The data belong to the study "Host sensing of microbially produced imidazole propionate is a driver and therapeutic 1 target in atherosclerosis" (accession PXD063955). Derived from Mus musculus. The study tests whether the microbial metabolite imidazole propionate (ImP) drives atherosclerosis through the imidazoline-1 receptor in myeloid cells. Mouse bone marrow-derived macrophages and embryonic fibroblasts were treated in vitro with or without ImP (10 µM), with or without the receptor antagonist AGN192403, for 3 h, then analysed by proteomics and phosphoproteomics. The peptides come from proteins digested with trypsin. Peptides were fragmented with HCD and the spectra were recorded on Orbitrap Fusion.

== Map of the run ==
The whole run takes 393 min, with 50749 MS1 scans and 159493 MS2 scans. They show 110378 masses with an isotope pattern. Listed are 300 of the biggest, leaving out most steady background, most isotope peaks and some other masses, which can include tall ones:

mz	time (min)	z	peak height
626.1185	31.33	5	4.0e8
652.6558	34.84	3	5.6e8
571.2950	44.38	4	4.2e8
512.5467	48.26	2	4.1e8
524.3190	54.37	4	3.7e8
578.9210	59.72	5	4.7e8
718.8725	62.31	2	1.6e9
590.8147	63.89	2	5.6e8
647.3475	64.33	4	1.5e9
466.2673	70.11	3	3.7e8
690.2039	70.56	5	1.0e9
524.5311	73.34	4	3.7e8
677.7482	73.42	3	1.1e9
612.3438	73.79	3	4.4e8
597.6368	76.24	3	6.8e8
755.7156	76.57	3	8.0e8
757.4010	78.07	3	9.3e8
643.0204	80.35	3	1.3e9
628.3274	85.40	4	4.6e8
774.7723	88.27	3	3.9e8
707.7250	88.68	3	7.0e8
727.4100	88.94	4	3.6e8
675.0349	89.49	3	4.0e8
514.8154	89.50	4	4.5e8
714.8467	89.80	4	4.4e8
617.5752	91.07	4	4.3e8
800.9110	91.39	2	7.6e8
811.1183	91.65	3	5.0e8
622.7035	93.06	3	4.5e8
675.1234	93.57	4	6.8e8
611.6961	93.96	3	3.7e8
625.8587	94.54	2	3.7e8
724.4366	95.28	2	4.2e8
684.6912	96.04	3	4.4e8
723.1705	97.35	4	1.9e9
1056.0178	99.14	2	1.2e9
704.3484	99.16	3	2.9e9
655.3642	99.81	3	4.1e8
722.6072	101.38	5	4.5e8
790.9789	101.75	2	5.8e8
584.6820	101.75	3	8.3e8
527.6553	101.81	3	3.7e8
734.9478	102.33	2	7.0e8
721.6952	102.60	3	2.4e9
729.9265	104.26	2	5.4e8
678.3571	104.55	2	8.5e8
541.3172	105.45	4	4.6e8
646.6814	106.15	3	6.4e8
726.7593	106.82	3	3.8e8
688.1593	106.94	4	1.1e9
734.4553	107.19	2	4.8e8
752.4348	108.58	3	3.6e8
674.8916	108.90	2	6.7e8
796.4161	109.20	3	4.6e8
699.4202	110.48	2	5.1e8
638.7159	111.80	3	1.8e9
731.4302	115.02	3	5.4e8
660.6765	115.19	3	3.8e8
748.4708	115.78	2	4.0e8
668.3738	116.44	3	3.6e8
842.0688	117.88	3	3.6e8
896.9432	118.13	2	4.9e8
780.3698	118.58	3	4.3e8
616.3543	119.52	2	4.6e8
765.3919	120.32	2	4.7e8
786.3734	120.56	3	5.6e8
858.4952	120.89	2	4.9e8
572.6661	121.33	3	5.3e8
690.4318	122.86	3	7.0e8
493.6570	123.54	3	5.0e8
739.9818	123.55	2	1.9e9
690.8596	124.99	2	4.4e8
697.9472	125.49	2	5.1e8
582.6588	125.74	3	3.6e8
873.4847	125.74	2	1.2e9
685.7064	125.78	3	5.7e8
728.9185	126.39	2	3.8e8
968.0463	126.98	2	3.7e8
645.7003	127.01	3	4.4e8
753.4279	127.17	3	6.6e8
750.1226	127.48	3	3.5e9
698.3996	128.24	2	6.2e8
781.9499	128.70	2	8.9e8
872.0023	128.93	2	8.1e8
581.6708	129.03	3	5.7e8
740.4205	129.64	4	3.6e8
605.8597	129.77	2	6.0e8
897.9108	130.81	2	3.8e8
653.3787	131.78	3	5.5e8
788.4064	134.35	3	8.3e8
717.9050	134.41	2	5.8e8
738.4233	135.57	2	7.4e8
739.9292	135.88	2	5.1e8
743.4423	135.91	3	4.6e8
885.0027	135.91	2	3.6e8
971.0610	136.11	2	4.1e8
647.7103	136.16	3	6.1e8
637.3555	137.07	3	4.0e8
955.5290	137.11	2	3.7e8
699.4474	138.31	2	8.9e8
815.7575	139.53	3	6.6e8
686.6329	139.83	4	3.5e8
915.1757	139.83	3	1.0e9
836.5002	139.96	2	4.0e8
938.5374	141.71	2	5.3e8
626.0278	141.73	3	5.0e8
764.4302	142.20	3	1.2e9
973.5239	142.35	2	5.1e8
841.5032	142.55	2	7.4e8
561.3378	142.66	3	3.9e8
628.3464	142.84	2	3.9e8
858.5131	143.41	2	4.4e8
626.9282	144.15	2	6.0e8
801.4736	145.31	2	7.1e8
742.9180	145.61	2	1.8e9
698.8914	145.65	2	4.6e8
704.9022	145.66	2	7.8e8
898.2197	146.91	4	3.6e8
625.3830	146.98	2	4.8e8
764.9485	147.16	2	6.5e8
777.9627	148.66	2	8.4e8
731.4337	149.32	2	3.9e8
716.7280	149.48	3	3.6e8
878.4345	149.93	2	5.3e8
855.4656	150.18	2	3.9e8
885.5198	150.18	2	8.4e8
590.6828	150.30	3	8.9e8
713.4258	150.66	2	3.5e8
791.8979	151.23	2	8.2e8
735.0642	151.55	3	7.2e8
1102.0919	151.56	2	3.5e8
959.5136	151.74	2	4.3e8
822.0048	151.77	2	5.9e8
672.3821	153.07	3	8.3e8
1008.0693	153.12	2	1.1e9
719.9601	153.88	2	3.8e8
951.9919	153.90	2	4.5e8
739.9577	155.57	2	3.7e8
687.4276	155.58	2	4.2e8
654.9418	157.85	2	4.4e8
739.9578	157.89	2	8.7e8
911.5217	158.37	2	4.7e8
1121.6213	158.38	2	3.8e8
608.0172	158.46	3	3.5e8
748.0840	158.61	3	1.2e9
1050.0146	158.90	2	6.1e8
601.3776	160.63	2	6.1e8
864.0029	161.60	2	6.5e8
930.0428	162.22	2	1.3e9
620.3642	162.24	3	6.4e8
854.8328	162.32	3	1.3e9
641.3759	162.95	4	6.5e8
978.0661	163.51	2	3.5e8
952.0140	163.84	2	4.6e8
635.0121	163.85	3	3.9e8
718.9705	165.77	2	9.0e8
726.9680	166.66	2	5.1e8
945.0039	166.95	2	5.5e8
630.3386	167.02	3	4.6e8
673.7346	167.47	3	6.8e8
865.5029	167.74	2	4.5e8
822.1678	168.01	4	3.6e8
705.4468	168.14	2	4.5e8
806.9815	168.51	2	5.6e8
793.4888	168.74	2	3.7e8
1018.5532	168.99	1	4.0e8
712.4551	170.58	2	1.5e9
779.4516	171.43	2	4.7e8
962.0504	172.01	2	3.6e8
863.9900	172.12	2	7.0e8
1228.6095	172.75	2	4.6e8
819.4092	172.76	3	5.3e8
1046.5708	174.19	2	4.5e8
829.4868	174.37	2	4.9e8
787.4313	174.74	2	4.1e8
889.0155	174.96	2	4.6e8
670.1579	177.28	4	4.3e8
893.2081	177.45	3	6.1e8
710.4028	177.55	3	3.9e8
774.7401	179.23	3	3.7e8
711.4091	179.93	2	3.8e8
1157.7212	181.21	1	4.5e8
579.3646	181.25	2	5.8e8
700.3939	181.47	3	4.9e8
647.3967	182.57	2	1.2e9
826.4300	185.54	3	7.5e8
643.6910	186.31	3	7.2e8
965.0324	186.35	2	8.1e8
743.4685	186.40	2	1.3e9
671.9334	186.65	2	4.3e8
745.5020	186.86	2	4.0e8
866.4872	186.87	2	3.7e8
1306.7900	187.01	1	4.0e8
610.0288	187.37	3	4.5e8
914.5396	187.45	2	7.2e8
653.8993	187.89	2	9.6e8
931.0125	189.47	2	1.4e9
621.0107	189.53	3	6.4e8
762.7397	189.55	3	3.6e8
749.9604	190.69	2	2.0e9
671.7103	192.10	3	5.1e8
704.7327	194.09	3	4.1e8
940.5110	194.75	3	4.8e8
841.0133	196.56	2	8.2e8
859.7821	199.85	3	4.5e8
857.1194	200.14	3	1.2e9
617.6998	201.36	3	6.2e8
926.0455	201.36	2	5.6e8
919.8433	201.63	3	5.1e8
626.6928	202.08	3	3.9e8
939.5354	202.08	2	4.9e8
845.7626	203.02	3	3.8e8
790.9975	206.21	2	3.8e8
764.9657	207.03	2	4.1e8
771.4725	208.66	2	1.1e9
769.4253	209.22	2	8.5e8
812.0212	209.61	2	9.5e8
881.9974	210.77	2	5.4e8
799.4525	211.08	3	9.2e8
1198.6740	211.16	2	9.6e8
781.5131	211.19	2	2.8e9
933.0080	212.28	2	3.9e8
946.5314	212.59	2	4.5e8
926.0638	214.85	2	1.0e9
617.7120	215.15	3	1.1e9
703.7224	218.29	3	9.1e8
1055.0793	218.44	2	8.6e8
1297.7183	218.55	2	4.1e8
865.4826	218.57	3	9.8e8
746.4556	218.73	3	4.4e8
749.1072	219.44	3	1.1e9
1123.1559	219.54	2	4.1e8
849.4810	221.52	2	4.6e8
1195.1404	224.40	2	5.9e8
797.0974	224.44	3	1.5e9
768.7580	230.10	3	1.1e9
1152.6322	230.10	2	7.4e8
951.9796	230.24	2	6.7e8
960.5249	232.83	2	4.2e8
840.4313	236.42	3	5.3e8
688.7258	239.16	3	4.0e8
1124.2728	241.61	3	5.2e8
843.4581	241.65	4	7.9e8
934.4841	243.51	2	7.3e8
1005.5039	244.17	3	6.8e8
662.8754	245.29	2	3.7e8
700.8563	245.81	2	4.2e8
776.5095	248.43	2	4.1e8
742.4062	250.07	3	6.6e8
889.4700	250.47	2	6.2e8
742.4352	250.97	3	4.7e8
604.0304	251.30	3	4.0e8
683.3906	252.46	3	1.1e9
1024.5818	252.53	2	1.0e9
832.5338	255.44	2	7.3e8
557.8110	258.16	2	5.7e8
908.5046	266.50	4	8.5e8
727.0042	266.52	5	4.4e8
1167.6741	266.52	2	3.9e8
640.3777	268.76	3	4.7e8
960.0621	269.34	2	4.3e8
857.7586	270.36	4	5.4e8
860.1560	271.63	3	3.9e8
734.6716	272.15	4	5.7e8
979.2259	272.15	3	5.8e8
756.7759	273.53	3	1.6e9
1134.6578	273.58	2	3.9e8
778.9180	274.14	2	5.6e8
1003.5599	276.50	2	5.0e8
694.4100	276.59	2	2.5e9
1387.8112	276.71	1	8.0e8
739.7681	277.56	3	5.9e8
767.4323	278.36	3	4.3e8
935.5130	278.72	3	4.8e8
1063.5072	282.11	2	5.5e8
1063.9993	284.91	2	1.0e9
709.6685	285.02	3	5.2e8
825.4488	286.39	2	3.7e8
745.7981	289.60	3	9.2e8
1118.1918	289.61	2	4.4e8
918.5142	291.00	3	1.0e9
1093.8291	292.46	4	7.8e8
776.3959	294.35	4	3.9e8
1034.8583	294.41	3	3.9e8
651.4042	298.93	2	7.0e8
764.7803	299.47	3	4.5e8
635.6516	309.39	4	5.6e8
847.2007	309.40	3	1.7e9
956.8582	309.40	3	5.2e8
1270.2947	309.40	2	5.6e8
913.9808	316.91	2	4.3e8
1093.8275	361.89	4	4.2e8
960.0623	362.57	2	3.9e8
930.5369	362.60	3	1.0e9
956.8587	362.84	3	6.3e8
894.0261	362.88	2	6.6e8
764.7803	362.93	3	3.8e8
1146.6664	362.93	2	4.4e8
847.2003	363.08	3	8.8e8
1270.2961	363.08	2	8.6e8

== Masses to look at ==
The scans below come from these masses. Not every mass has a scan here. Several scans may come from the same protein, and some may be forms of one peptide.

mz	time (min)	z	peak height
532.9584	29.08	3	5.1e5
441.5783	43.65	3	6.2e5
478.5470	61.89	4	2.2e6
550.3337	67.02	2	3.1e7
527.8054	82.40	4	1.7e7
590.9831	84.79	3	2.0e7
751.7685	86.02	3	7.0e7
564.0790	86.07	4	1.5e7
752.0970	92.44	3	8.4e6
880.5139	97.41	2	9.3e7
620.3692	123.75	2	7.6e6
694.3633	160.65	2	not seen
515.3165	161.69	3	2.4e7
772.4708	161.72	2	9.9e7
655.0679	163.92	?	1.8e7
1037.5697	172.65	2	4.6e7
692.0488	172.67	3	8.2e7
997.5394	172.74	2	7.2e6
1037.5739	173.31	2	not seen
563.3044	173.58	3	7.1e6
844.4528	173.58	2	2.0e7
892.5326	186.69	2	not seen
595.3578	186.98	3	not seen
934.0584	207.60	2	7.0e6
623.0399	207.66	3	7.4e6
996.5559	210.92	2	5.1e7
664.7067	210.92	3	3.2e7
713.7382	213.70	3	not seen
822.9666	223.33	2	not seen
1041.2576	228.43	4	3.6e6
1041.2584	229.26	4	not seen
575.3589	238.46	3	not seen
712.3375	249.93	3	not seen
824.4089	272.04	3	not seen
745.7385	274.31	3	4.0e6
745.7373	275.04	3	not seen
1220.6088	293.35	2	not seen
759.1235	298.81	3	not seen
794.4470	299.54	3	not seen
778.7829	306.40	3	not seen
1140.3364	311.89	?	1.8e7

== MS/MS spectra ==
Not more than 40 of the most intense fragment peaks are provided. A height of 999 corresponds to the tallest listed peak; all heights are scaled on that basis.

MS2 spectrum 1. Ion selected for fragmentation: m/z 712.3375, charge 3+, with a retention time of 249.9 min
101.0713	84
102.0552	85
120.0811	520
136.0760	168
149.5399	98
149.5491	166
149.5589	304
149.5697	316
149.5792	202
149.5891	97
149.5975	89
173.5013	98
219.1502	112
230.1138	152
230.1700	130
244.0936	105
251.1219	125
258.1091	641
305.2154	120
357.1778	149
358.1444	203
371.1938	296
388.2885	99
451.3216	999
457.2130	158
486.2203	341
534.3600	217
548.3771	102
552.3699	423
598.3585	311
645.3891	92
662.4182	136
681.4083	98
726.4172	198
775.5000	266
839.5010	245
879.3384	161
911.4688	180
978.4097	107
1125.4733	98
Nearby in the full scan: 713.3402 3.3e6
Proposed peptides:
  FMQDPMEVFVDDETK[TMTpro] 0.99
Identified fragments: [(101.07, "imm. Q"), (102.06, "imm. E"), (120.08, "imm. F"), (251.12, "a2"), (305.22, "intact tag"), (358.14, "int PME"), (451.32, "y1"), (457.21, "int PMEV"), (534.36, "y2-18"), (552.37, "y2"), (681.41, "y3"), (879.34, "b7"), (911.47, "y5"), (978.41, "b8"), (1125.47, "b9")]

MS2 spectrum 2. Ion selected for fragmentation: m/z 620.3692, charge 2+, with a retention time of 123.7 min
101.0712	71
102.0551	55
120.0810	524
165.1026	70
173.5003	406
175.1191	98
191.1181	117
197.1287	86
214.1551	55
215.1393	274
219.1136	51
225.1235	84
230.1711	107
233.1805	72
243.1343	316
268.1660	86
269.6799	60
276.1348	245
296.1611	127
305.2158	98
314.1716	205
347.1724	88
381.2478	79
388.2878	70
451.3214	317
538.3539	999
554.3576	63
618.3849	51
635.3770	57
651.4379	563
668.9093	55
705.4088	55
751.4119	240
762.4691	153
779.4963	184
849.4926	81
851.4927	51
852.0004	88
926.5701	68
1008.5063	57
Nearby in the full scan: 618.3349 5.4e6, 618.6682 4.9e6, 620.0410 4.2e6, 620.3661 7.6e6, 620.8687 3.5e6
Proposed peptides:
  ELAFQISK[TMTpro] 0.98
Identified fragments: [(101.07, "imm. Q"), (102.06, "a1"), (120.08, "imm. F"), (191.12, "int AF-28"), (215.14, "a2"), (219.11, "int AF"), (225.12, "b2-18"), (243.13, "b2"), (276.13, "int FQ"), (296.16, "b3-18"), (305.22, "intact tag"), (314.17, "b3"), (347.17, "int AFQ"), (381.25, "y4-18^2"), (451.32, "y1"), (538.35, "y2"), (651.44, "y3"), (762.47, "y4-17"), (779.50, "y4"), (926.57, "y5")]

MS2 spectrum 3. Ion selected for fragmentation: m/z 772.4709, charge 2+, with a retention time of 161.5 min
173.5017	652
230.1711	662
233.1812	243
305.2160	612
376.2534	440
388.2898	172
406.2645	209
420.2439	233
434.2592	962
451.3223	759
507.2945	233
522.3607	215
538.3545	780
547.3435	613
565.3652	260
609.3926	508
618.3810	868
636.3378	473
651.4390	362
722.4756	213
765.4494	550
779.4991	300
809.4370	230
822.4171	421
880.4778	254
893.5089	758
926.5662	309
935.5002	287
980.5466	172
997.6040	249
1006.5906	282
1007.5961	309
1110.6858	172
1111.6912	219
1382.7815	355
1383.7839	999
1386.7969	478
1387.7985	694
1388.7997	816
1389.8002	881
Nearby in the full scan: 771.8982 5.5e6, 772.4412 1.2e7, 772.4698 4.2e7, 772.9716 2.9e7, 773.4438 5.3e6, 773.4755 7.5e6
Against scan 2, this peptide measures about 304.20 Da heavier. Shared peaks include that scan's y1, y2, y3, y4 and y5. Moved by the same mass: that scan's b2 to 547.34, b3 to 618.38.
Proposed peptides:
  [TMTpro]-ELAFQISK[TMTpro] 0.98
Identified fragments: [(305.22, "intact tag"), (406.26, "a1"), (434.26, "b1"), (451.32, "y1"), (538.35, "y2"), (547.34, "b2"), (618.38, "b3"), (651.44, "y3"), (765.45, "b4"), (779.50, "y4"), (893.51, "b5"), (926.57, "y5"), (997.60, "y6"), (1006.59, "b6"), (1007.60, "b6 iso1"), (1110.69, "y7"), (1111.69, "y7 iso1")]

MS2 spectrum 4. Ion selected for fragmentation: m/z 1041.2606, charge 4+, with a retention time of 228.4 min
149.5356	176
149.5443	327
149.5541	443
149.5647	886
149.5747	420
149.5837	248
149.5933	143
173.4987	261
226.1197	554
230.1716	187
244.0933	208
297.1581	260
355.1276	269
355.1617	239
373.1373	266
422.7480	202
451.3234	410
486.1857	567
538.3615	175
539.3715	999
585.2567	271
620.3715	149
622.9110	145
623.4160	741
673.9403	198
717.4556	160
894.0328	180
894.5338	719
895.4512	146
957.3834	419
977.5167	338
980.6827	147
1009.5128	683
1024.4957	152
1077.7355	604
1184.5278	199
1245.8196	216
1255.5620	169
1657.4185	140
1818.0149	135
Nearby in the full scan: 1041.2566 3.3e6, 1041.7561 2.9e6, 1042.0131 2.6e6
Proposed peptides:
  [Acetyl]-AEQDVENELLDYDEDEEPQAPQESTPAPPK[TMTpro]K[TMTpro] 0.90
Identified fragments: [(226.12, "int PQ"), (244.09, "int QD"), (297.16, "int PQA"), (355.13, "int EQD-18"), (355.16, "int EPQ"), (373.14, "int EQD"), (451.32, "y1"), (486.19, "b4"), (539.37, "y4^2"), (585.26, "b5"), (620.37, "y12^3"), (623.42, "y6^2"), (673.94, "y7^2"), (717.46, "y8^2"), (894.53, "y11^2"), (957.38, "b8"), (980.68, "y3"), (1077.74, "y4"), (1245.82, "y6")]

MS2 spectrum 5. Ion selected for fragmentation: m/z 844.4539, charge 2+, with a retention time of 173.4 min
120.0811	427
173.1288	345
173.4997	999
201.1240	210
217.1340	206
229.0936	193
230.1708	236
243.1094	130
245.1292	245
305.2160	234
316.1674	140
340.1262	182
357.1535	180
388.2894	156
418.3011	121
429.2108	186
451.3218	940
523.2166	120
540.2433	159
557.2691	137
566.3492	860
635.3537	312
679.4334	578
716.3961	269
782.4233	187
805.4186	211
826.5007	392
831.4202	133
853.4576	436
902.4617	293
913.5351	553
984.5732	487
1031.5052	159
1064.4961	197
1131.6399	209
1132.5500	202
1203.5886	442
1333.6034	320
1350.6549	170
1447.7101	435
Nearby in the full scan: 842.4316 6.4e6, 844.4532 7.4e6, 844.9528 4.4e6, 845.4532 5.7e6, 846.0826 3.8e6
Proposed peptides:
  SLNNQFASFIDK[TMTpro] 0.99
Identified fragments: [(120.08, "imm. F"), (173.13, "a2"), (201.12, "b2"), (229.09, "int NN"), (243.11, "int NQ"), (305.22, "intact tag"), (357.15, "int NNQ"), (429.21, "b4"), (451.32, "y1"), (540.24, "b5-17"), (557.27, "b5"), (566.35, "y2"), (679.43, "y3"), (826.50, "y4"), (913.54, "y5"), (984.57, "y6"), (1131.64, "y7")]

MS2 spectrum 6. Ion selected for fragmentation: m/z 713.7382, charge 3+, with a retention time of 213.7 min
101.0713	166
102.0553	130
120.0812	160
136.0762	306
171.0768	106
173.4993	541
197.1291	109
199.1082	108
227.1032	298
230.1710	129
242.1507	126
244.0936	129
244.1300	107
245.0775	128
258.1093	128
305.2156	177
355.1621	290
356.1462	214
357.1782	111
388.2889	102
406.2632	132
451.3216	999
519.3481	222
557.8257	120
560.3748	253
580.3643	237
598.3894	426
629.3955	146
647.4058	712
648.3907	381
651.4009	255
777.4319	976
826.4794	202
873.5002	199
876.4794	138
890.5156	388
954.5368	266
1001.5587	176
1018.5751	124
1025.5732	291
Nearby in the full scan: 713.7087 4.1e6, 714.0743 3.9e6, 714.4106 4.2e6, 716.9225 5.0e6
Proposed peptides:
  [TMTpro]-ALASPEQLAQLPSSGLPR 0.90
Identified fragments: [(101.07, "imm. Q"), (102.06, "imm. E"), (305.22, "intact tag"), (355.16, "int PEQ"), (560.37, "b3"), (629.40, "b4-18"), (647.41, "b4"), (826.48, "y8"), (873.50, "b6"), (954.54, "y9"), (1001.56, "b7"), (1025.57, "y10")]

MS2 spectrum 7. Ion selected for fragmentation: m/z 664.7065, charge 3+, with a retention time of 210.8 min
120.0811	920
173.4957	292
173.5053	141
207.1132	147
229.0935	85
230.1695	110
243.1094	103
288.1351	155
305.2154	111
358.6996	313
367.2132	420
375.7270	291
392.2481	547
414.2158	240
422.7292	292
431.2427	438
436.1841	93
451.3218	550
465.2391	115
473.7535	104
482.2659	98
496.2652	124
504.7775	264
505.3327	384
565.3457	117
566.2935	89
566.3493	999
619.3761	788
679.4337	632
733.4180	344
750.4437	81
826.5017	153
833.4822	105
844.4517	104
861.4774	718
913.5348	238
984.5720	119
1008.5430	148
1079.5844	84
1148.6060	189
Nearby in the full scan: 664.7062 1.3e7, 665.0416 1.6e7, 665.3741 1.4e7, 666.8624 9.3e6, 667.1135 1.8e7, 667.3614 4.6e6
Relative to scan 5, this peptide measures about 304.20 Da heavier. The peaks in common include scan 5's y1, y2, y3, y4, y5 and y6. Shifted by that mass: that scan's b2 to 505.33, b4 to 733.42, b5 to 861.48.
Proposed peptides:
  [TMTpro]-SLNNQFASFIDK[TMTpro] 0.99
Identified fragments: [(120.08, "imm. F"), (229.09, "int NN"), (243.11, "int NQ"), (305.22, "intact tag"), (392.25, "b1"), (451.32, "y1"), (505.33, "b2"), (566.35, "y2"), (619.38, "b3"), (679.43, "y3"), (733.42, "b4"), (826.50, "y4"), (833.48, "a5"), (844.45, "b5-17"), (861.48, "b5"), (913.53, "y5"), (984.57, "y6"), (1008.54, "b6"), (1079.58, "b7"), (1148.61, "b8-18")]

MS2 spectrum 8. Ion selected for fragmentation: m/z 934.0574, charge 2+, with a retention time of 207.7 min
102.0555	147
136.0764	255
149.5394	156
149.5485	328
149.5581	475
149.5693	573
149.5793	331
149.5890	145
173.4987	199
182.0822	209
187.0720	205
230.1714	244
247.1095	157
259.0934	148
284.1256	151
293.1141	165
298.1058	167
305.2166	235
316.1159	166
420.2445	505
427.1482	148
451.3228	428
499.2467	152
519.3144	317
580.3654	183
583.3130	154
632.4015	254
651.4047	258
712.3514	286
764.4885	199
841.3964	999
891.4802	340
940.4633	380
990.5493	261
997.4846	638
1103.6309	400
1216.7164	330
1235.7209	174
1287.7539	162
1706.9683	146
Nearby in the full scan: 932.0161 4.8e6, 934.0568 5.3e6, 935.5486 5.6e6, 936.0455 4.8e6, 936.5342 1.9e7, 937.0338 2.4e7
Proposed peptides:
  [TMTpro]-DVIGSDVLLAEK[TMTpro] 0.99
Identified fragments: [(102.06, "imm. E"), (305.22, "intact tag"), (420.24, "b1"), (451.32, "y1"), (519.31, "b2"), (580.37, "y2"), (632.40, "b3"), (651.40, "y3"), (764.49, "y4"), (891.48, "b6"), (990.55, "b7"), (1103.63, "b8"), (1216.72, "b9"), (1235.72, "y9"), (1287.75, "b10")]

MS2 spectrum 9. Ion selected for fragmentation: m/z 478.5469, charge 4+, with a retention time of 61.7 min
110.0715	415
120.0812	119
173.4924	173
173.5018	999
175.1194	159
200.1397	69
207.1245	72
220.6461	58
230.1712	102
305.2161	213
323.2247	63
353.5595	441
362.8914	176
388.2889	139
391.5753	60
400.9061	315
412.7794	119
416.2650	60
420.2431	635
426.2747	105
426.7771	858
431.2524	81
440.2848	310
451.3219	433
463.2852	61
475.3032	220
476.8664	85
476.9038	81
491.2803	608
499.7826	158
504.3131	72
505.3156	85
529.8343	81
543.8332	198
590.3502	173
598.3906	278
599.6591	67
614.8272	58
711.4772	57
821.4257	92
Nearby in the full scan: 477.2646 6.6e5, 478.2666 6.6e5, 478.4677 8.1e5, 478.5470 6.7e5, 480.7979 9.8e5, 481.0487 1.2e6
Proposed peptides:
  [TMTpro]-DK[TMTpro]PHNIFK[TMTpro] 0.95
Identified fragments: [(110.07, "imm. H"), (120.08, "imm. F"), (305.22, "intact tag"), (362.89, "b4^3"), (400.91, "b5^3"), (420.24, "b1"), (426.78, "b2^2"), (451.32, "y1"), (475.30, "b3^2"), (543.83, "b4^2"), (598.39, "y2"), (711.48, "y3")]

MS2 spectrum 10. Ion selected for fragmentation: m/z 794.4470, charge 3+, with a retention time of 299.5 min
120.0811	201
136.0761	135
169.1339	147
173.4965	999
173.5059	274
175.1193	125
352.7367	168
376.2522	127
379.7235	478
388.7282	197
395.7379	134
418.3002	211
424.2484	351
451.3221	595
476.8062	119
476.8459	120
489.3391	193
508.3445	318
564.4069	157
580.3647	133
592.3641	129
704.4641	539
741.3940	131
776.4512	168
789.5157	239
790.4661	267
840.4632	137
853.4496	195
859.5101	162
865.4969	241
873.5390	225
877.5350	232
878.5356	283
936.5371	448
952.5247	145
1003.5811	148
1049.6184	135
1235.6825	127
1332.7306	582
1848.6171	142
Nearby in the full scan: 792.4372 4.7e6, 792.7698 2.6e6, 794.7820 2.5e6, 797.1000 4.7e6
Proposed peptides:
  [TMTpro]-SSLTTAALPFTQSILSQVGR 0.90
Identified fragments: [(120.08, "imm. F"), (175.12, "y1"), (592.36, "b3"), (776.45, "b5-18"), (859.51, "y8"), (865.50, "b6"), (936.54, "b7"), (1049.62, "b8"), (1235.68, "y11"), (1332.73, "y12")]

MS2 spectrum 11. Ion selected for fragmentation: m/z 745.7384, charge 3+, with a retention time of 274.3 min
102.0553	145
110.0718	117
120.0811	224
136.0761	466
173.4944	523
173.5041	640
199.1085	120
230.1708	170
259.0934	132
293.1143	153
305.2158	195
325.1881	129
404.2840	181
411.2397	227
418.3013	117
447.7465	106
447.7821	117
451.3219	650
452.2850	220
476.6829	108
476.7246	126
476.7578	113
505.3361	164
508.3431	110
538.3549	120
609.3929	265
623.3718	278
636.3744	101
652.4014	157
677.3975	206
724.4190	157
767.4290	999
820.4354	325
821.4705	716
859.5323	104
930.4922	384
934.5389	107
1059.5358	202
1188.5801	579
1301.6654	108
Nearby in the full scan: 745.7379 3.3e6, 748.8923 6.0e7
Proposed peptides:
  [TMTpro]-VTFDYEELLPTGDK[TMTpro] 0.99
Identified fragments: [(102.06, "imm. E"), (120.08, "imm. F"), (136.08, "imm. Y"), (199.11, "int PT"), (259.09, "int EE"), (293.11, "int YE"), (305.22, "intact tag"), (404.28, "b1"), (411.24, "y5^2"), (451.32, "y1"), (505.34, "b2"), (623.37, "y3"), (652.40, "b3"), (724.42, "y4"), (767.43, "b4"), (821.47, "y5"), (930.49, "b5"), (1059.54, "b6"), (1188.58, "b7"), (1301.67, "b8")]

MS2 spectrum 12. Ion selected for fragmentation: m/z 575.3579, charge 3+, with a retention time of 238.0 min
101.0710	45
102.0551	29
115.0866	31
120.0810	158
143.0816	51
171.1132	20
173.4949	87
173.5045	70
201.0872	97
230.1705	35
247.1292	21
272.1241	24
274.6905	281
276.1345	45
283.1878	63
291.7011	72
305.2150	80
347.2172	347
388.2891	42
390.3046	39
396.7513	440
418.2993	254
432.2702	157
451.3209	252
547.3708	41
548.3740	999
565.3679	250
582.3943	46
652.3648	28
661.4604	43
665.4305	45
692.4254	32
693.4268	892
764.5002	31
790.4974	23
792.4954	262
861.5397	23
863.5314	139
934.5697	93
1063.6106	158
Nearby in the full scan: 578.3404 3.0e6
Proposed peptides:
  [TMTpro]-LFQVAAELPK[TMTpro] 0.99
Identified fragments: [(101.07, "imm. Q"), (102.06, "imm. E"), (115.09, "int AA-28"), (120.08, "imm. F"), (143.08, "int AA"), (171.11, "int VA"), (201.09, "int AE"), (272.12, "int AAE"), (274.69, "y2^2"), (276.13, "int FQ"), (305.22, "intact tag"), (390.30, "a1"), (418.30, "b1"), (451.32, "y1"), (548.37, "y2"), (565.37, "b2"), (661.46, "y3"), (665.43, "a3"), (693.43, "b3"), (764.50, "a4"), (790.50, "y4"), (792.50, "b4"), (861.54, "y5"), (863.53, "b5"), (934.57, "b6"), (1063.61, "b7")]

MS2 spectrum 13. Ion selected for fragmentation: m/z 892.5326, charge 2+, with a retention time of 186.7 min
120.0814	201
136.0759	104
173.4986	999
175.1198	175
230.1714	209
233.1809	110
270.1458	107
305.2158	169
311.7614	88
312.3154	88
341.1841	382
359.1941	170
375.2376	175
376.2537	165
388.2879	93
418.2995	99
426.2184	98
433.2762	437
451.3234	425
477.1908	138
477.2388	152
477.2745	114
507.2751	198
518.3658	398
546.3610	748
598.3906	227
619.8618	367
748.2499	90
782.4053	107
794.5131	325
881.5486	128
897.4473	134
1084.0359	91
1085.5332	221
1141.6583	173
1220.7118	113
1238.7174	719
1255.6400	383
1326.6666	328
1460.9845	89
Proposed peptides:
  [TMTpro]-AGLPPYSPVFK[TMTpro] 0.99
Identified fragments: [(120.08, "imm. F"), (136.08, "imm. Y"), (305.22, "intact tag"), (376.25, "b1"), (433.28, "b2"), (451.32, "y1"), (518.37, "a3"), (546.36, "b3"), (598.39, "y2"), (619.86, "y8^2"), (794.51, "y4"), (881.55, "y5"), (1141.66, "y7"), (1220.71, "y8-18"), (1238.72, "y8")]

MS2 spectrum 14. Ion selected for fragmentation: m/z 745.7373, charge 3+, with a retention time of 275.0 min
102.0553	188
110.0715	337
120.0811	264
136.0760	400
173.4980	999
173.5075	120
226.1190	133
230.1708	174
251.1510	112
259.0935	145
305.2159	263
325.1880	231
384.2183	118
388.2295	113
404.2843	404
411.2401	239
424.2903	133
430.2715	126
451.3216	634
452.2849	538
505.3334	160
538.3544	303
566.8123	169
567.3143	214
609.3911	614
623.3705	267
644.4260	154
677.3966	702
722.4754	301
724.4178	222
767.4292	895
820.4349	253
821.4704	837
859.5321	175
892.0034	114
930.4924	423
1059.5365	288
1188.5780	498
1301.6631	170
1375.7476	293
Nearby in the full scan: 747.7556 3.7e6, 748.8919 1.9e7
The same precursor as scan 11. Shared peaks include scan 11's b6, b7, b8, y1, y3, y4, y5 and y5^2.
Proposed peptides:
  [TMTpro]-VTFDYEELLPTGDK[TMTpro] 0.99
Identified fragments: [(102.06, "imm. E"), (120.08, "imm. F"), (136.08, "imm. Y"), (259.09, "int EE"), (305.22, "intact tag"), (404.28, "b1"), (411.24, "y5^2"), (451.32, "y1"), (505.33, "b2"), (623.37, "y3"), (724.42, "y4"), (767.43, "b4"), (821.47, "y5"), (930.49, "b5"), (1059.54, "b6"), (1188.58, "b7"), (1301.66, "b8")]
Further peaks fit a co-eluting peptide: [TMTpro]-FPQPLNMLEHLASK[TMTpro], charge 3, m/z 745.09; its peaks: y2 538.35, y3 609.39, b3 677.40, y4 722.48, y5 859.53

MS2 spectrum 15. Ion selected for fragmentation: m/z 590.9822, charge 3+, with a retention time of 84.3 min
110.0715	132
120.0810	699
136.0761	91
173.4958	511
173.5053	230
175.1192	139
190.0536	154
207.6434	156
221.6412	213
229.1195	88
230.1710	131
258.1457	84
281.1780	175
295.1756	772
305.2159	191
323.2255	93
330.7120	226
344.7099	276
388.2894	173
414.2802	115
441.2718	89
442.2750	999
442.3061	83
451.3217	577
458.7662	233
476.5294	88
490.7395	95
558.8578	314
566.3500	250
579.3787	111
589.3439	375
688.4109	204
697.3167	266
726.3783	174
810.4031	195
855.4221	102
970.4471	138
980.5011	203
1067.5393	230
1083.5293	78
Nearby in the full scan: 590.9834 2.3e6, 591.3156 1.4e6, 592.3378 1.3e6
Proposed peptides:
  [TMTpro]-HFVLDEC[Carbamidomethyl]DK[TMTpro] 0.99
Identified fragments: [(110.07, "imm. H"), (120.08, "imm. F"), (221.64, "b1^2"), (229.12, "int LD"), (295.18, "b2^2"), (305.22, "intact tag"), (344.71, "b3^2"), (414.28, "a1"), (442.28, "b1"), (451.32, "y1"), (458.77, "b5^2"), (566.35, "y2"), (589.34, "b2"), (688.41, "b3"), (726.38, "y3"), (855.42, "y4"), (970.45, "y5"), (1083.53, "y6")]

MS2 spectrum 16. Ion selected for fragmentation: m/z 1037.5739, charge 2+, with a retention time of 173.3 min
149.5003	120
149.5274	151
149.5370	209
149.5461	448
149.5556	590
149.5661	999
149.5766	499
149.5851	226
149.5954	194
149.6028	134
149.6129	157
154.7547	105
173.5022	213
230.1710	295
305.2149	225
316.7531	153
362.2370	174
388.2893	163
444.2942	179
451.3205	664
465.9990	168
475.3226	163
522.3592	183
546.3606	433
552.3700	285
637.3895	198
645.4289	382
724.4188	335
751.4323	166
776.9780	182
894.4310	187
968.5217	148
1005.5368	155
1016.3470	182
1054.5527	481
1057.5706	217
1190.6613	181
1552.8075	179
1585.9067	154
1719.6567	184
Proposed peptides:
  [TMTpro]-GLAVTFVSDENDAK[TMTpro] 0.99
Identified fragments: [(305.21, "intact tag"), (362.24, "b1"), (451.32, "y1"), (475.32, "b2"), (522.36, "y2"), (546.36, "b3"), (637.39, "y3"), (645.43, "b4"), (751.43, "y4")]

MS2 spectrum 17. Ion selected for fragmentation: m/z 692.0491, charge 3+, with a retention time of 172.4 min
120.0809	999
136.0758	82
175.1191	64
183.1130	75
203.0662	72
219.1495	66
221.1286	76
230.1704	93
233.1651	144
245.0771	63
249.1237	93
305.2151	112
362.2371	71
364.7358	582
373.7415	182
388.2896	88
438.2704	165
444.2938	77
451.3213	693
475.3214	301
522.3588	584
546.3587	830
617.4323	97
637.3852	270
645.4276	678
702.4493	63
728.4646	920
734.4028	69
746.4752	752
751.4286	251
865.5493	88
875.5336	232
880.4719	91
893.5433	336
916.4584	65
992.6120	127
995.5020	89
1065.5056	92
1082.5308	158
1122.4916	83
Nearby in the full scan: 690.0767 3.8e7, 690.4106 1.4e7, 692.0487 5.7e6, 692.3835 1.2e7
Same neutral mass as scan 16, at another charge. Shared peaks include scan 16's b1, b2, b3, b4, y1, y2, y3 and y4.
Proposed peptides:
  [TMTpro]-GLAVTFVSDENDAK[TMTpro] 0.99
Identified fragments: [(120.08, "imm. F"), (203.07, "int SD"), (221.13, "int TF-28"), (245.08, "int DE"), (249.12, "int TF"), (305.22, "intact tag"), (362.24, "b1"), (451.32, "y1"), (475.32, "b2"), (522.36, "y2"), (546.36, "b3"), (617.43, "a4"), (637.39, "y3"), (645.43, "b4"), (728.46, "b5-18"), (734.40, "y4-17"), (746.48, "b5"), (751.43, "y4"), (865.55, "a6"), (875.53, "b6-18"), (880.47, "y5"), (893.54, "b6"), (992.61, "b7"), (995.50, "y6"), (1065.51, "y7-17"), (1082.53, "y7")]

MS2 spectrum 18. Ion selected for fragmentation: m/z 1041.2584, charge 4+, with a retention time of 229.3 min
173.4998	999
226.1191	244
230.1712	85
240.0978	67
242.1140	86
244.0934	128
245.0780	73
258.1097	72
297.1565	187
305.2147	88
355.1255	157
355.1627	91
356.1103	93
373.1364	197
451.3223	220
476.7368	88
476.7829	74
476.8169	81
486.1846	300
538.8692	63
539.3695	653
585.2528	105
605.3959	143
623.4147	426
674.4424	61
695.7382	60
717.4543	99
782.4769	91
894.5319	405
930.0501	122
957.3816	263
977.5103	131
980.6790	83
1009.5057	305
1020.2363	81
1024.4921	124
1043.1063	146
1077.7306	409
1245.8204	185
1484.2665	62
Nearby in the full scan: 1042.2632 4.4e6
The same precursor as scan 4. The peaks in common include that scan's y1, y3, y4, y4^2, y6, y6^2, y8^2 and y11^2.
Proposed peptides:
  [Acetyl]-AEQDVENELLDYDEDEEPQAPQESTPAPPK[TMTpro]K[TMTpro] 0.90
Identified fragments: [(226.12, "int PQ"), (240.10, "int EQ-18"), (244.09, "int QD"), (245.08, "int DE"), (258.11, "int EQ"), (297.16, "int PQA"), (305.21, "intact tag"), (355.13, "int EQD-18"), (355.16, "int EPQ"), (373.14, "int EQD"), (451.32, "y1"), (486.18, "b4"), (539.37, "y4^2"), (585.25, "b5"), (623.41, "y6^2"), (717.45, "y8^2"), (894.53, "y11^2"), (930.05, "y12^2"), (957.38, "b8"), (980.68, "y3"), (1077.73, "y4"), (1245.82, "y6")]

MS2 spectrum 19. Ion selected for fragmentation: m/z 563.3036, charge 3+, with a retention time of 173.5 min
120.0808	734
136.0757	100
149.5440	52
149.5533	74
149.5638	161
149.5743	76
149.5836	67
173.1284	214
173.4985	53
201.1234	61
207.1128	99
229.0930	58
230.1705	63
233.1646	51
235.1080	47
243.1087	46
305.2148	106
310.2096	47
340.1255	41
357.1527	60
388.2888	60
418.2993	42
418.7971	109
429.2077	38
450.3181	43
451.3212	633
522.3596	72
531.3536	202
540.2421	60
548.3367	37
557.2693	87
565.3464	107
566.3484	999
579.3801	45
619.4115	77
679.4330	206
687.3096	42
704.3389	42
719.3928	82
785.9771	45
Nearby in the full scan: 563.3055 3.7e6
The same neutral mass as scan 5, at another charge and at about the same time. Shared peaks include that scan's b2, b4, b5, y1, y2 and y3.
Proposed peptides:
  SLNNQFASFIDK[TMTpro] 0.99
Identified fragments: [(120.08, "imm. F"), (173.13, "a2"), (201.12, "b2"), (207.11, "int SF-28"), (229.09, "int NN"), (235.11, "int SF"), (243.11, "int NQ"), (305.21, "intact tag"), (357.15, "int NNQ"), (429.21, "b4"), (451.32, "y1"), (540.24, "b5-17"), (548.34, "y2-18"), (557.27, "b5"), (566.35, "y2"), (679.43, "y3"), (687.31, "b6-17"), (704.34, "b6")]

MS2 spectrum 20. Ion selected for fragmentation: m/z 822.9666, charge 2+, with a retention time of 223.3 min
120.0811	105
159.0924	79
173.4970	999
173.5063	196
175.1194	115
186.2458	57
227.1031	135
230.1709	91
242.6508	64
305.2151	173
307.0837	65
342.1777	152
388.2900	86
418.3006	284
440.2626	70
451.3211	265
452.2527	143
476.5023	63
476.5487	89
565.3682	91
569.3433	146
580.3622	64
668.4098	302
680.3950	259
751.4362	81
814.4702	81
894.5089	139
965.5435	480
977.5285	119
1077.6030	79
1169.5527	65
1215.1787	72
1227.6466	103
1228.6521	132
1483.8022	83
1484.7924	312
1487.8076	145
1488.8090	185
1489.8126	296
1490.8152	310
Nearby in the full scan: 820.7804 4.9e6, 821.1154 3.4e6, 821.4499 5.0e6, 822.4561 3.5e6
Proposed peptides:
  [TMTpro]-LFDAPEVPLPSR 0.99
Identified fragments: [(120.08, "imm. F"), (175.12, "y1"), (305.22, "intact tag"), (342.18, "y3-17"), (418.30, "b1"), (565.37, "b2"), (569.34, "y5"), (668.41, "y6"), (680.40, "b3"), (751.44, "b4"), (894.51, "y8"), (965.54, "y9"), (977.53, "b6"), (1227.65, "y11"), (1228.65, "y11 iso1")]

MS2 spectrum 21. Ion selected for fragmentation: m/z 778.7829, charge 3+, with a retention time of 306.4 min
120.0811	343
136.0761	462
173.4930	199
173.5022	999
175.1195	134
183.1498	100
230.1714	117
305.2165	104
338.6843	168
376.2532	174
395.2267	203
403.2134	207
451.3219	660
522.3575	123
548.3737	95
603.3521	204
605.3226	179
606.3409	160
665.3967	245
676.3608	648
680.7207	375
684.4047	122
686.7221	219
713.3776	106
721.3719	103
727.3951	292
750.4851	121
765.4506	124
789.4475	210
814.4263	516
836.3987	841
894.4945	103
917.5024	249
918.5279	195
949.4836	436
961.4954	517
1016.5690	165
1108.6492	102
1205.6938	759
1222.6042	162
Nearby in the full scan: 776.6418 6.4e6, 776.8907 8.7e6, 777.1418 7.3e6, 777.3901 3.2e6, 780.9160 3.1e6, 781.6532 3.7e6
Proposed peptides:
  [TMTpro]-GGEGALQVLPPLVDVIPEAR 0.90
Identified fragments: [(175.12, "y1"), (305.22, "intact tag"), (603.35, "y11^2"), (605.32, "b4"), (676.36, "b5"), (684.40, "y6"), (789.45, "b6"), (917.50, "b7"), (1016.57, "b8"), (1108.65, "y10"), (1205.69, "y11")]

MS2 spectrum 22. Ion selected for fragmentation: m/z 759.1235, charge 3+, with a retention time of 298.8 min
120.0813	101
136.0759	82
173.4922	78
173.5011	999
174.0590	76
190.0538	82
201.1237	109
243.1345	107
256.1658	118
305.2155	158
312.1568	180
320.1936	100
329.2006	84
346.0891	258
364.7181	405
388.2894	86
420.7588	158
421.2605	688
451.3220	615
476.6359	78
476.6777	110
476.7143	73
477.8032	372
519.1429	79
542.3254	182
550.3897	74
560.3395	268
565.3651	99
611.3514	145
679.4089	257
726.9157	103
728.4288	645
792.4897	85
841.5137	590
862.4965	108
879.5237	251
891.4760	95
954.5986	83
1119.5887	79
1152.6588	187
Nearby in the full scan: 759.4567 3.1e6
Proposed peptides:
  [TMTpro]-GPTPAILESLISINNK[TMTpro] 0.99
Identified fragments: [(305.22, "intact tag"), (451.32, "y1"), (542.33, "b3-18"), (560.34, "b3"), (565.37, "y2"), (679.41, "y3"), (728.43, "b5"), (792.49, "y4"), (841.51, "b6"), (862.50, "y5-17"), (879.52, "y5"), (954.60, "b7"), (1152.66, "b9-18")]

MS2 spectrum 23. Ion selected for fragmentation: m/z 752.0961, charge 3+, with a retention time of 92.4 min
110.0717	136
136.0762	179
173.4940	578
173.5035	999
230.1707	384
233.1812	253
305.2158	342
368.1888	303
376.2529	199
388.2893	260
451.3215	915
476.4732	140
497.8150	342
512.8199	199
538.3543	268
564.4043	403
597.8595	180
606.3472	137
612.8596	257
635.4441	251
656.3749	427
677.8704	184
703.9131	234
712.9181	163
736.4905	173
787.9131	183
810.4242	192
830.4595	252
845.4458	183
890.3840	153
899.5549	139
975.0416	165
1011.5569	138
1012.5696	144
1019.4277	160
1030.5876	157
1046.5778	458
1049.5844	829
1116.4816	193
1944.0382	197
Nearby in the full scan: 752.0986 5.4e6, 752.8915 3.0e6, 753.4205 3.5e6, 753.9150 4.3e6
Proposed peptides:
  [TMTpro]-SK[TMTpro]AEAESLYQ[Deamidated]SK[TMTpro] 0.95
Identified fragments: [(136.08, "imm. Y"), (305.22, "intact tag"), (451.32, "y1"), (512.82, "b4^2"), (538.35, "y2"), (612.86, "b6^2"), (656.37, "b7^2"), (703.91, "b8-18^2"), (712.92, "b8^2"), (830.46, "y4"), (1012.57, "y6-18")]

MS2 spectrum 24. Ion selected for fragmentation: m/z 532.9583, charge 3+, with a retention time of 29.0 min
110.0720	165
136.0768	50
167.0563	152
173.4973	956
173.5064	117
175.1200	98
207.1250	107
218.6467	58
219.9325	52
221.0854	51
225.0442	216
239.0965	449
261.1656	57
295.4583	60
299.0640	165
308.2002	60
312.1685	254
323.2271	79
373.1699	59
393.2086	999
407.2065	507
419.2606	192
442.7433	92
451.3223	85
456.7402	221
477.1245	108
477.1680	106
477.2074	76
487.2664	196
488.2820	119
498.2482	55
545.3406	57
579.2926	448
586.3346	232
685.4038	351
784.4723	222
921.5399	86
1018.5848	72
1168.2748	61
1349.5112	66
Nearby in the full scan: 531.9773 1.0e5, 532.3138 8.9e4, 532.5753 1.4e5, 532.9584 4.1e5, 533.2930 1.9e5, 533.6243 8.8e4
Proposed peptides:
  [TMTpro]-NC[Carbamidomethyl]PHVVVGTPGR 0.99
Identified fragments: [(110.07, "imm. H"), (175.12, "y1"), (312.17, "y3-17"), (407.21, "b4^2"), (419.26, "b1"), (456.74, "b5^2"), (487.27, "y5"), (579.29, "b2"), (586.33, "y6"), (685.40, "y7"), (784.47, "y8"), (921.54, "y9"), (1018.58, "y10")]

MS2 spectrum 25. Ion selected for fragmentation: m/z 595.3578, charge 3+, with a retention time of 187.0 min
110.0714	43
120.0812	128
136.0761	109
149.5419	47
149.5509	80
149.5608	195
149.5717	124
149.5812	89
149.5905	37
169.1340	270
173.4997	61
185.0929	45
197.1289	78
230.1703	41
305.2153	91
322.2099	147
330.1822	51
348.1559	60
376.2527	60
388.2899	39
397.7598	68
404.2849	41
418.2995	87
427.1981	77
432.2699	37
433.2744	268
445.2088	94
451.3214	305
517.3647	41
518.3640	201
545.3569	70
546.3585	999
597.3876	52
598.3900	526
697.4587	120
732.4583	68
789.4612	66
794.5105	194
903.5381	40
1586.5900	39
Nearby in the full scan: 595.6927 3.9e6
Same neutral mass as scan 13, at another charge and at about the same time. Recurring here: scan 13's b1, b2, b3, y1, y2 and y4.
Proposed peptides:
  [TMTpro]-AGLPPYSPVFK[TMTpro] 0.99
Identified fragments: [(120.08, "imm. F"), (136.08, "imm. Y"), (169.13, "int PV-28"), (185.09, "int SP"), (197.13, "int PV"), (305.22, "intact tag"), (348.16, "int PYS"), (376.25, "b1"), (397.76, "y4^2"), (432.27, "y5-18^2"), (433.27, "b2"), (445.21, "int PPYS"), (451.32, "y1"), (518.36, "a3"), (546.36, "b3"), (598.39, "y2"), (697.46, "y3"), (794.51, "y4")]

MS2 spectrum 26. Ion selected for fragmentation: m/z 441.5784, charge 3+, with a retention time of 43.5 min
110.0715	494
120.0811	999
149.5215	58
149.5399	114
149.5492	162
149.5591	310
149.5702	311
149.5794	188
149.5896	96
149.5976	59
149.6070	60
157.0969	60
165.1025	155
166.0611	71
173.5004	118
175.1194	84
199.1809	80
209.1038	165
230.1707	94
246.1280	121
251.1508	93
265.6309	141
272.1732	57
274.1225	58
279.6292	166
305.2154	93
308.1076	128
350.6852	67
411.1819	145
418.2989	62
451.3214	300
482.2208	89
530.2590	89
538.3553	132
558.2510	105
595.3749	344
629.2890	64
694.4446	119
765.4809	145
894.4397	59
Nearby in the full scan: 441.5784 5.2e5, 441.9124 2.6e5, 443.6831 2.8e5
Proposed peptides:
  FC[Carbamidomethyl]IHAVGSK[TMTpro] 0.99
Identified fragments: [(110.07, "imm. H"), (120.08, "imm. F"), (157.10, "int VG"), (209.10, "int HA"), (246.13, "int C[Carbamidomethyl]I-28"), (251.15, "int IH"), (274.12, "int C[Carbamidomethyl]I"), (279.63, "b4^2"), (305.22, "intact tag"), (308.11, "b2"), (411.18, "int C[Carbamidomethyl]IH"), (451.32, "y1"), (482.22, "int C[Carbamidomethyl]IHA"), (530.26, "a4"), (538.36, "y2"), (558.25, "b4"), (595.37, "y3"), (629.29, "b5"), (694.44, "y4"), (765.48, "y5")]

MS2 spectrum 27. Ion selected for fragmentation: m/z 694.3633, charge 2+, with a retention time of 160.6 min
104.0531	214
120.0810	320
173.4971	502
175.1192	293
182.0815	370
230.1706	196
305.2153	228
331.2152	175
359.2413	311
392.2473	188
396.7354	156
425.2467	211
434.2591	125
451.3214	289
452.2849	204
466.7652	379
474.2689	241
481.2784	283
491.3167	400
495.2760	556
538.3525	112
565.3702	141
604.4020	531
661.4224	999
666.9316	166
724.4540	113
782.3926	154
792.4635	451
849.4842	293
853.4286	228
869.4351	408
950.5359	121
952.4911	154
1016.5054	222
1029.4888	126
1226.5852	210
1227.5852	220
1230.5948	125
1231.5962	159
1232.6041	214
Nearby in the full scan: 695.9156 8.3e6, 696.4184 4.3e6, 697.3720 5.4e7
Proposed peptides:
  [TMTpro]-EFAFDDALR 0.90
Identified fragments: [(120.08, "imm. F"), (175.12, "y1"), (305.22, "intact tag"), (359.24, "y3"), (434.26, "b1"), (474.27, "y4"), (1029.49, "b6")]

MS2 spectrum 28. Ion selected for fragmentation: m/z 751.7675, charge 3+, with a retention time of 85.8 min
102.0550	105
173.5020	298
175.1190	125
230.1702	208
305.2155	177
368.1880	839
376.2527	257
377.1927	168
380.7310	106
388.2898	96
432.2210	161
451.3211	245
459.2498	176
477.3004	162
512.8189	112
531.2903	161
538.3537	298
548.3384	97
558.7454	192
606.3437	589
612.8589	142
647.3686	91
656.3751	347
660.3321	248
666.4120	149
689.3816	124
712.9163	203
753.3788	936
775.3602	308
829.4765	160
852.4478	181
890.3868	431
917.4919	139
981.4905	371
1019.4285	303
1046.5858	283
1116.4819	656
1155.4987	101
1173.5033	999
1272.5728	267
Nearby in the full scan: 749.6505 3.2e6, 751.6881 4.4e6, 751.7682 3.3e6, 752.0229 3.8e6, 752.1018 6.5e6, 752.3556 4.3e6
Against scan 23, this peptide measures about 0.99 Da lighter. Shared peaks include scan 23's b4^2, b6^2, b7^2, b8^2, y1 and y2. Moved by the same mass: that scan's y4 to 829.48.
Proposed peptides:
  [TMTpro]-SK[TMTpro]AEAESLYQSK[TMTpro] 0.98
Identified fragments: [(102.06, "imm. E"), (305.22, "intact tag"), (451.32, "y1"), (512.82, "b4^2"), (538.35, "y2"), (548.34, "b5^2"), (612.86, "b6^2"), (647.37, "b7-18^2"), (656.38, "b7^2"), (666.41, "y3"), (712.92, "b8^2"), (829.48, "y4")]

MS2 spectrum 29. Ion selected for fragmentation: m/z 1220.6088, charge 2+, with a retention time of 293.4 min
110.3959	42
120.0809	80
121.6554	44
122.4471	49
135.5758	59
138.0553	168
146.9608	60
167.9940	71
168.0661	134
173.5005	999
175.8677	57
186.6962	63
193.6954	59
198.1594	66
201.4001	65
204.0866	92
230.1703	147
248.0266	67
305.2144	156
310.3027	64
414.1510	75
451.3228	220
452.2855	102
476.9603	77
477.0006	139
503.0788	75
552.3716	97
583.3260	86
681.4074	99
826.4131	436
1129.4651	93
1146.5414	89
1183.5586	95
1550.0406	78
Proposed peptides:
  [TMTpro]-FMQDPMEVFVDDETK[TMTpro] picked at isotope +1 0.99
Identified fragments: [(120.08, "imm. F"), (305.21, "intact tag"), (451.32, "y1"), (452.29, "b1"), (552.37, "y2"), (583.33, "b2"), (681.41, "y3"), (826.41, "b4"), (1183.56, "b7")]

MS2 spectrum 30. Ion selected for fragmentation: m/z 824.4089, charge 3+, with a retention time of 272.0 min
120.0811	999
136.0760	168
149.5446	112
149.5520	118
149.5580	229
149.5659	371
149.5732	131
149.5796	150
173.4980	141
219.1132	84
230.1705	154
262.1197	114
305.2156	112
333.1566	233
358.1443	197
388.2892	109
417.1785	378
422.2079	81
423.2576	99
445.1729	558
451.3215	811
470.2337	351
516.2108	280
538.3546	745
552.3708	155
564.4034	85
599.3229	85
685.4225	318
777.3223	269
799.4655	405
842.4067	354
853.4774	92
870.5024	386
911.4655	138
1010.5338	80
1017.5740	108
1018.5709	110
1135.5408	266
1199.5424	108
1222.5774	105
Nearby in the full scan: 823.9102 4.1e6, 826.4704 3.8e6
Relative to scan 1, the neutral mass is about 336.21 Da heavier. The peaks in common include scan 1's y1, y2 and y5.
Proposed peptides:
  [TMTpro]-FM[Oxidation]QDPM[Oxidation]EVFVDDETK[TMTpro] 0.90
Identified fragments: [(120.08, "imm. F"), (305.22, "intact tag"), (451.32, "y1"), (552.37, "y2"), (599.32, "b2"), (842.41, "b4"), (911.47, "y5"), (1010.53, "y6")]

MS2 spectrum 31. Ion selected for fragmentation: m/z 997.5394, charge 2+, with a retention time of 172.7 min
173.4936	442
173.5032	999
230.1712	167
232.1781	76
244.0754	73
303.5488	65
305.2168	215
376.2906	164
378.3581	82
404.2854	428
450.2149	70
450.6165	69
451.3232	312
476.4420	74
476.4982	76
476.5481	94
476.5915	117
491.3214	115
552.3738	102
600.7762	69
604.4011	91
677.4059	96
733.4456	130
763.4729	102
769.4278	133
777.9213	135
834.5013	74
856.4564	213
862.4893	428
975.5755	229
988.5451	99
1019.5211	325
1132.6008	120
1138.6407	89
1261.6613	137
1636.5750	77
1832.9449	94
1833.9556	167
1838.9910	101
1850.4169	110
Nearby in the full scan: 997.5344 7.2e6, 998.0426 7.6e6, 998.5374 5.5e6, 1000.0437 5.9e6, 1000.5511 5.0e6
Proposed peptides:
  [TMTpro]-VSLEEIYSGC[Carbamidomethyl]TK[TMTpro] 0.99
Identified fragments: [(305.22, "intact tag"), (376.29, "a1"), (404.29, "b1"), (451.32, "y1"), (491.32, "b2"), (552.37, "y2"), (604.40, "b3"), (733.45, "b4"), (769.43, "y4"), (856.46, "y5"), (862.49, "b5"), (975.58, "b6"), (988.55, "p-18^2"), (1019.52, "y6"), (1132.60, "y7"), (1138.64, "b7"), (1261.66, "y8")]

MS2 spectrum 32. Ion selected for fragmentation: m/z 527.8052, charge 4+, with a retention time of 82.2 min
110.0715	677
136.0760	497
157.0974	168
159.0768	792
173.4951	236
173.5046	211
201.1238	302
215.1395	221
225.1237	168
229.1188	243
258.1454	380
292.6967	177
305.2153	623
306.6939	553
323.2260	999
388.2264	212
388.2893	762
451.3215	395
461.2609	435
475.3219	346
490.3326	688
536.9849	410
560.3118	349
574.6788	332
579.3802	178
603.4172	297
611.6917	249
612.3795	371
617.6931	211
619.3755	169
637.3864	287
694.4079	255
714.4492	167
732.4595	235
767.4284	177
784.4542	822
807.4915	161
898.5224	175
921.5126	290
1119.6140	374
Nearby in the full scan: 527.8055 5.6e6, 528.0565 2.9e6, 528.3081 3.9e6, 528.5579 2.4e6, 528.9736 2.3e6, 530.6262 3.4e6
Proposed peptides: none found

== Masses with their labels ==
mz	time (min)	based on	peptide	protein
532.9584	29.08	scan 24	[TMTpro]-NC[Carbamidomethyl]PHVVVGTPGR	Ddx39a
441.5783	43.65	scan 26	FC[Carbamidomethyl]IHAVGSK[TMTpro]	Fam111a
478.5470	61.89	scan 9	[TMTpro]-DK[TMTpro]PHNIFK[TMTpro]	Dnajb1
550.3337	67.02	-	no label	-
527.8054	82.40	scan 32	no label	-
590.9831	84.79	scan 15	[TMTpro]-HFVLDEC[Carbamidomethyl]DK[TMTpro]	Ddx39a
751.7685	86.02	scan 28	[TMTpro]-SK[TMTpro]AEAESLYQSK[TMTpro]	KRT1 of Homo sapiens (or a close relative), a contaminant
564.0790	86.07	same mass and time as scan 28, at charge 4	[TMTpro]-SK[TMTpro]AEAESLYQSK[TMTpro]	KRT1 of Homo sapiens (or a close relative), a contaminant
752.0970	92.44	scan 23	[TMTpro]-SK[TMTpro]AEAESLYQ[Deamidated]SK[TMTpro]	KRT1 of Homo sapiens (or a close relative), a contaminant
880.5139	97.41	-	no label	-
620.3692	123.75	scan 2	ELAFQISK[TMTpro]	Ddx39a (or a close relative)
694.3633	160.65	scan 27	[TMTpro]-EFAFDDALR	Tbc1d25
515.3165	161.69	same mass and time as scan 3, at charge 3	[TMTpro]-ELAFQISK[TMTpro]	Ddx39a (or a close relative)
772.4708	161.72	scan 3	[TMTpro]-ELAFQISK[TMTpro]	Ddx39a (or a close relative)
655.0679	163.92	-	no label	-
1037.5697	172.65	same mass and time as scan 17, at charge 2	[TMTpro]-GLAVTFVSDENDAK[TMTpro]	Ddx39a
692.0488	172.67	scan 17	[TMTpro]-GLAVTFVSDENDAK[TMTpro]	Ddx39a
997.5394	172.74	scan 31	[TMTpro]-VSLEEIYSGC[Carbamidomethyl]TK[TMTpro]	Dnajb1 (or a close relative)
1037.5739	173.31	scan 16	[TMTpro]-GLAVTFVSDENDAK[TMTpro]	Ddx39a
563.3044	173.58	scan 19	SLNNQFASFIDK[TMTpro]	KRT1 of Homo sapiens (or a close relative), a contaminant
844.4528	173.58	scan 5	SLNNQFASFIDK[TMTpro]	KRT1 of Homo sapiens (or a close relative), a contaminant
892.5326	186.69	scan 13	[TMTpro]-AGLPPYSPVFK[TMTpro]	Mtch1
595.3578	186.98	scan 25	[TMTpro]-AGLPPYSPVFK[TMTpro]	Mtch1
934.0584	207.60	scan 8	[TMTpro]-DVIGSDVLLAEK[TMTpro]	Tbc1d25
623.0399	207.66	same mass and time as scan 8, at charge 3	[TMTpro]-DVIGSDVLLAEK[TMTpro]	Tbc1d25
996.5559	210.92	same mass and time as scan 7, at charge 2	[TMTpro]-SLNNQFASFIDK[TMTpro]	KRT1 of Homo sapiens (or a close relative), a contaminant
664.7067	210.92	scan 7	[TMTpro]-SLNNQFASFIDK[TMTpro]	KRT1 of Homo sapiens (or a close relative), a contaminant
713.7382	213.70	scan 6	[TMTpro]-ALASPEQLAQLPSSGLPR	Tsc22d4
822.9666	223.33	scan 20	[TMTpro]-LFDAPEVPLPSR	Mtor
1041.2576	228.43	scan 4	[Acetyl]-AEQDVENELLDYDEDEEPQAPQESTPAPPK[TMTpro]K[TMTpro]	Ddx39a
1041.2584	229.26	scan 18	[Acetyl]-AEQDVENELLDYDEDEEPQAPQESTPAPPK[TMTpro]K[TMTpro]	Ddx39a
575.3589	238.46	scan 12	[TMTpro]-LFQVAAELPK[TMTpro]	Fam111a
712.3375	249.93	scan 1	FMQDPMEVFVDDETK[TMTpro]	Ddx39a
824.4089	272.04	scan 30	[TMTpro]-FM[Oxidation]QDPM[Oxidation]EVFVDDETK[TMTpro]	Ddx39a
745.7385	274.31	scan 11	[TMTpro]-VTFDYEELLPTGDK[TMTpro]	Fam111a
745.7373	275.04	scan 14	[TMTpro]-VTFDYEELLPTGDK[TMTpro]	Fam111a
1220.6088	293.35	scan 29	[TMTpro]-FMQDPMEVFVDDETK[TMTpro] picked at isotope +1	Ddx39a
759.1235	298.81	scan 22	[TMTpro]-GPTPAILESLISINNK[TMTpro]	Mtor
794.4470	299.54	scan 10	[TMTpro]-SSLTTAALPFTQSILSQVGR	Tbc1d25
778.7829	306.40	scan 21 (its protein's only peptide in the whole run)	[TMTpro]-GGEGALQVLPPLVDVIPEAR	Ift56 (rests on one peptide)
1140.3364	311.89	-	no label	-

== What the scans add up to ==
- Scans 1, 2, 3, 4, 15, 16, 17, 18, 24, 29 and 30: 6 peptides of ATP-dependent RNA helicase DDX39A (Ddx39a, Q8VDW0). These scans cover residues 2-32, 123-130, 163-174, 191-199, 241-255 and 384-397 of its 427 residues. 1 of the peptides could also come from a close relative.
- Scans 5, 7, 19, 23 and 28: 2 peptides of Keratin, type II cytoskeletal 1 (KRT1, P04264, Homo sapiens), a common contaminant. These scans cover residues 186-197 and 365-376 of its 644 residues.
- Scans 8, 10 and 27: 3 peptides of TBC1 domain family member 25 (Tbc1d25, A1A5B6). These scans cover residues 197-208, 210-229 and 471-479 of its 742 residues.
- Scans 9 and 31: 2 peptides of DnaJ homolog subfamily B member 1 (Dnajb1, Q9QYJ3). These scans cover residues 170-181 and 241-248 of its 340 residues. 1 of the peptides could also come from a close relative.
- Scans 11, 12, 14 and 26: 3 peptides of Serine protease FAM111A (Fam111a, Q9D2L9). These scans cover residues 181-189, 258-267 and 408-421 of its 613 residues.
- Scans 20 and 22: 2 peptides of Serine/threonine-protein kinase mTOR (Mtor, Q9JLN9). These scans cover residues 1121-1132 and 1407-1422 of its 2549 residues.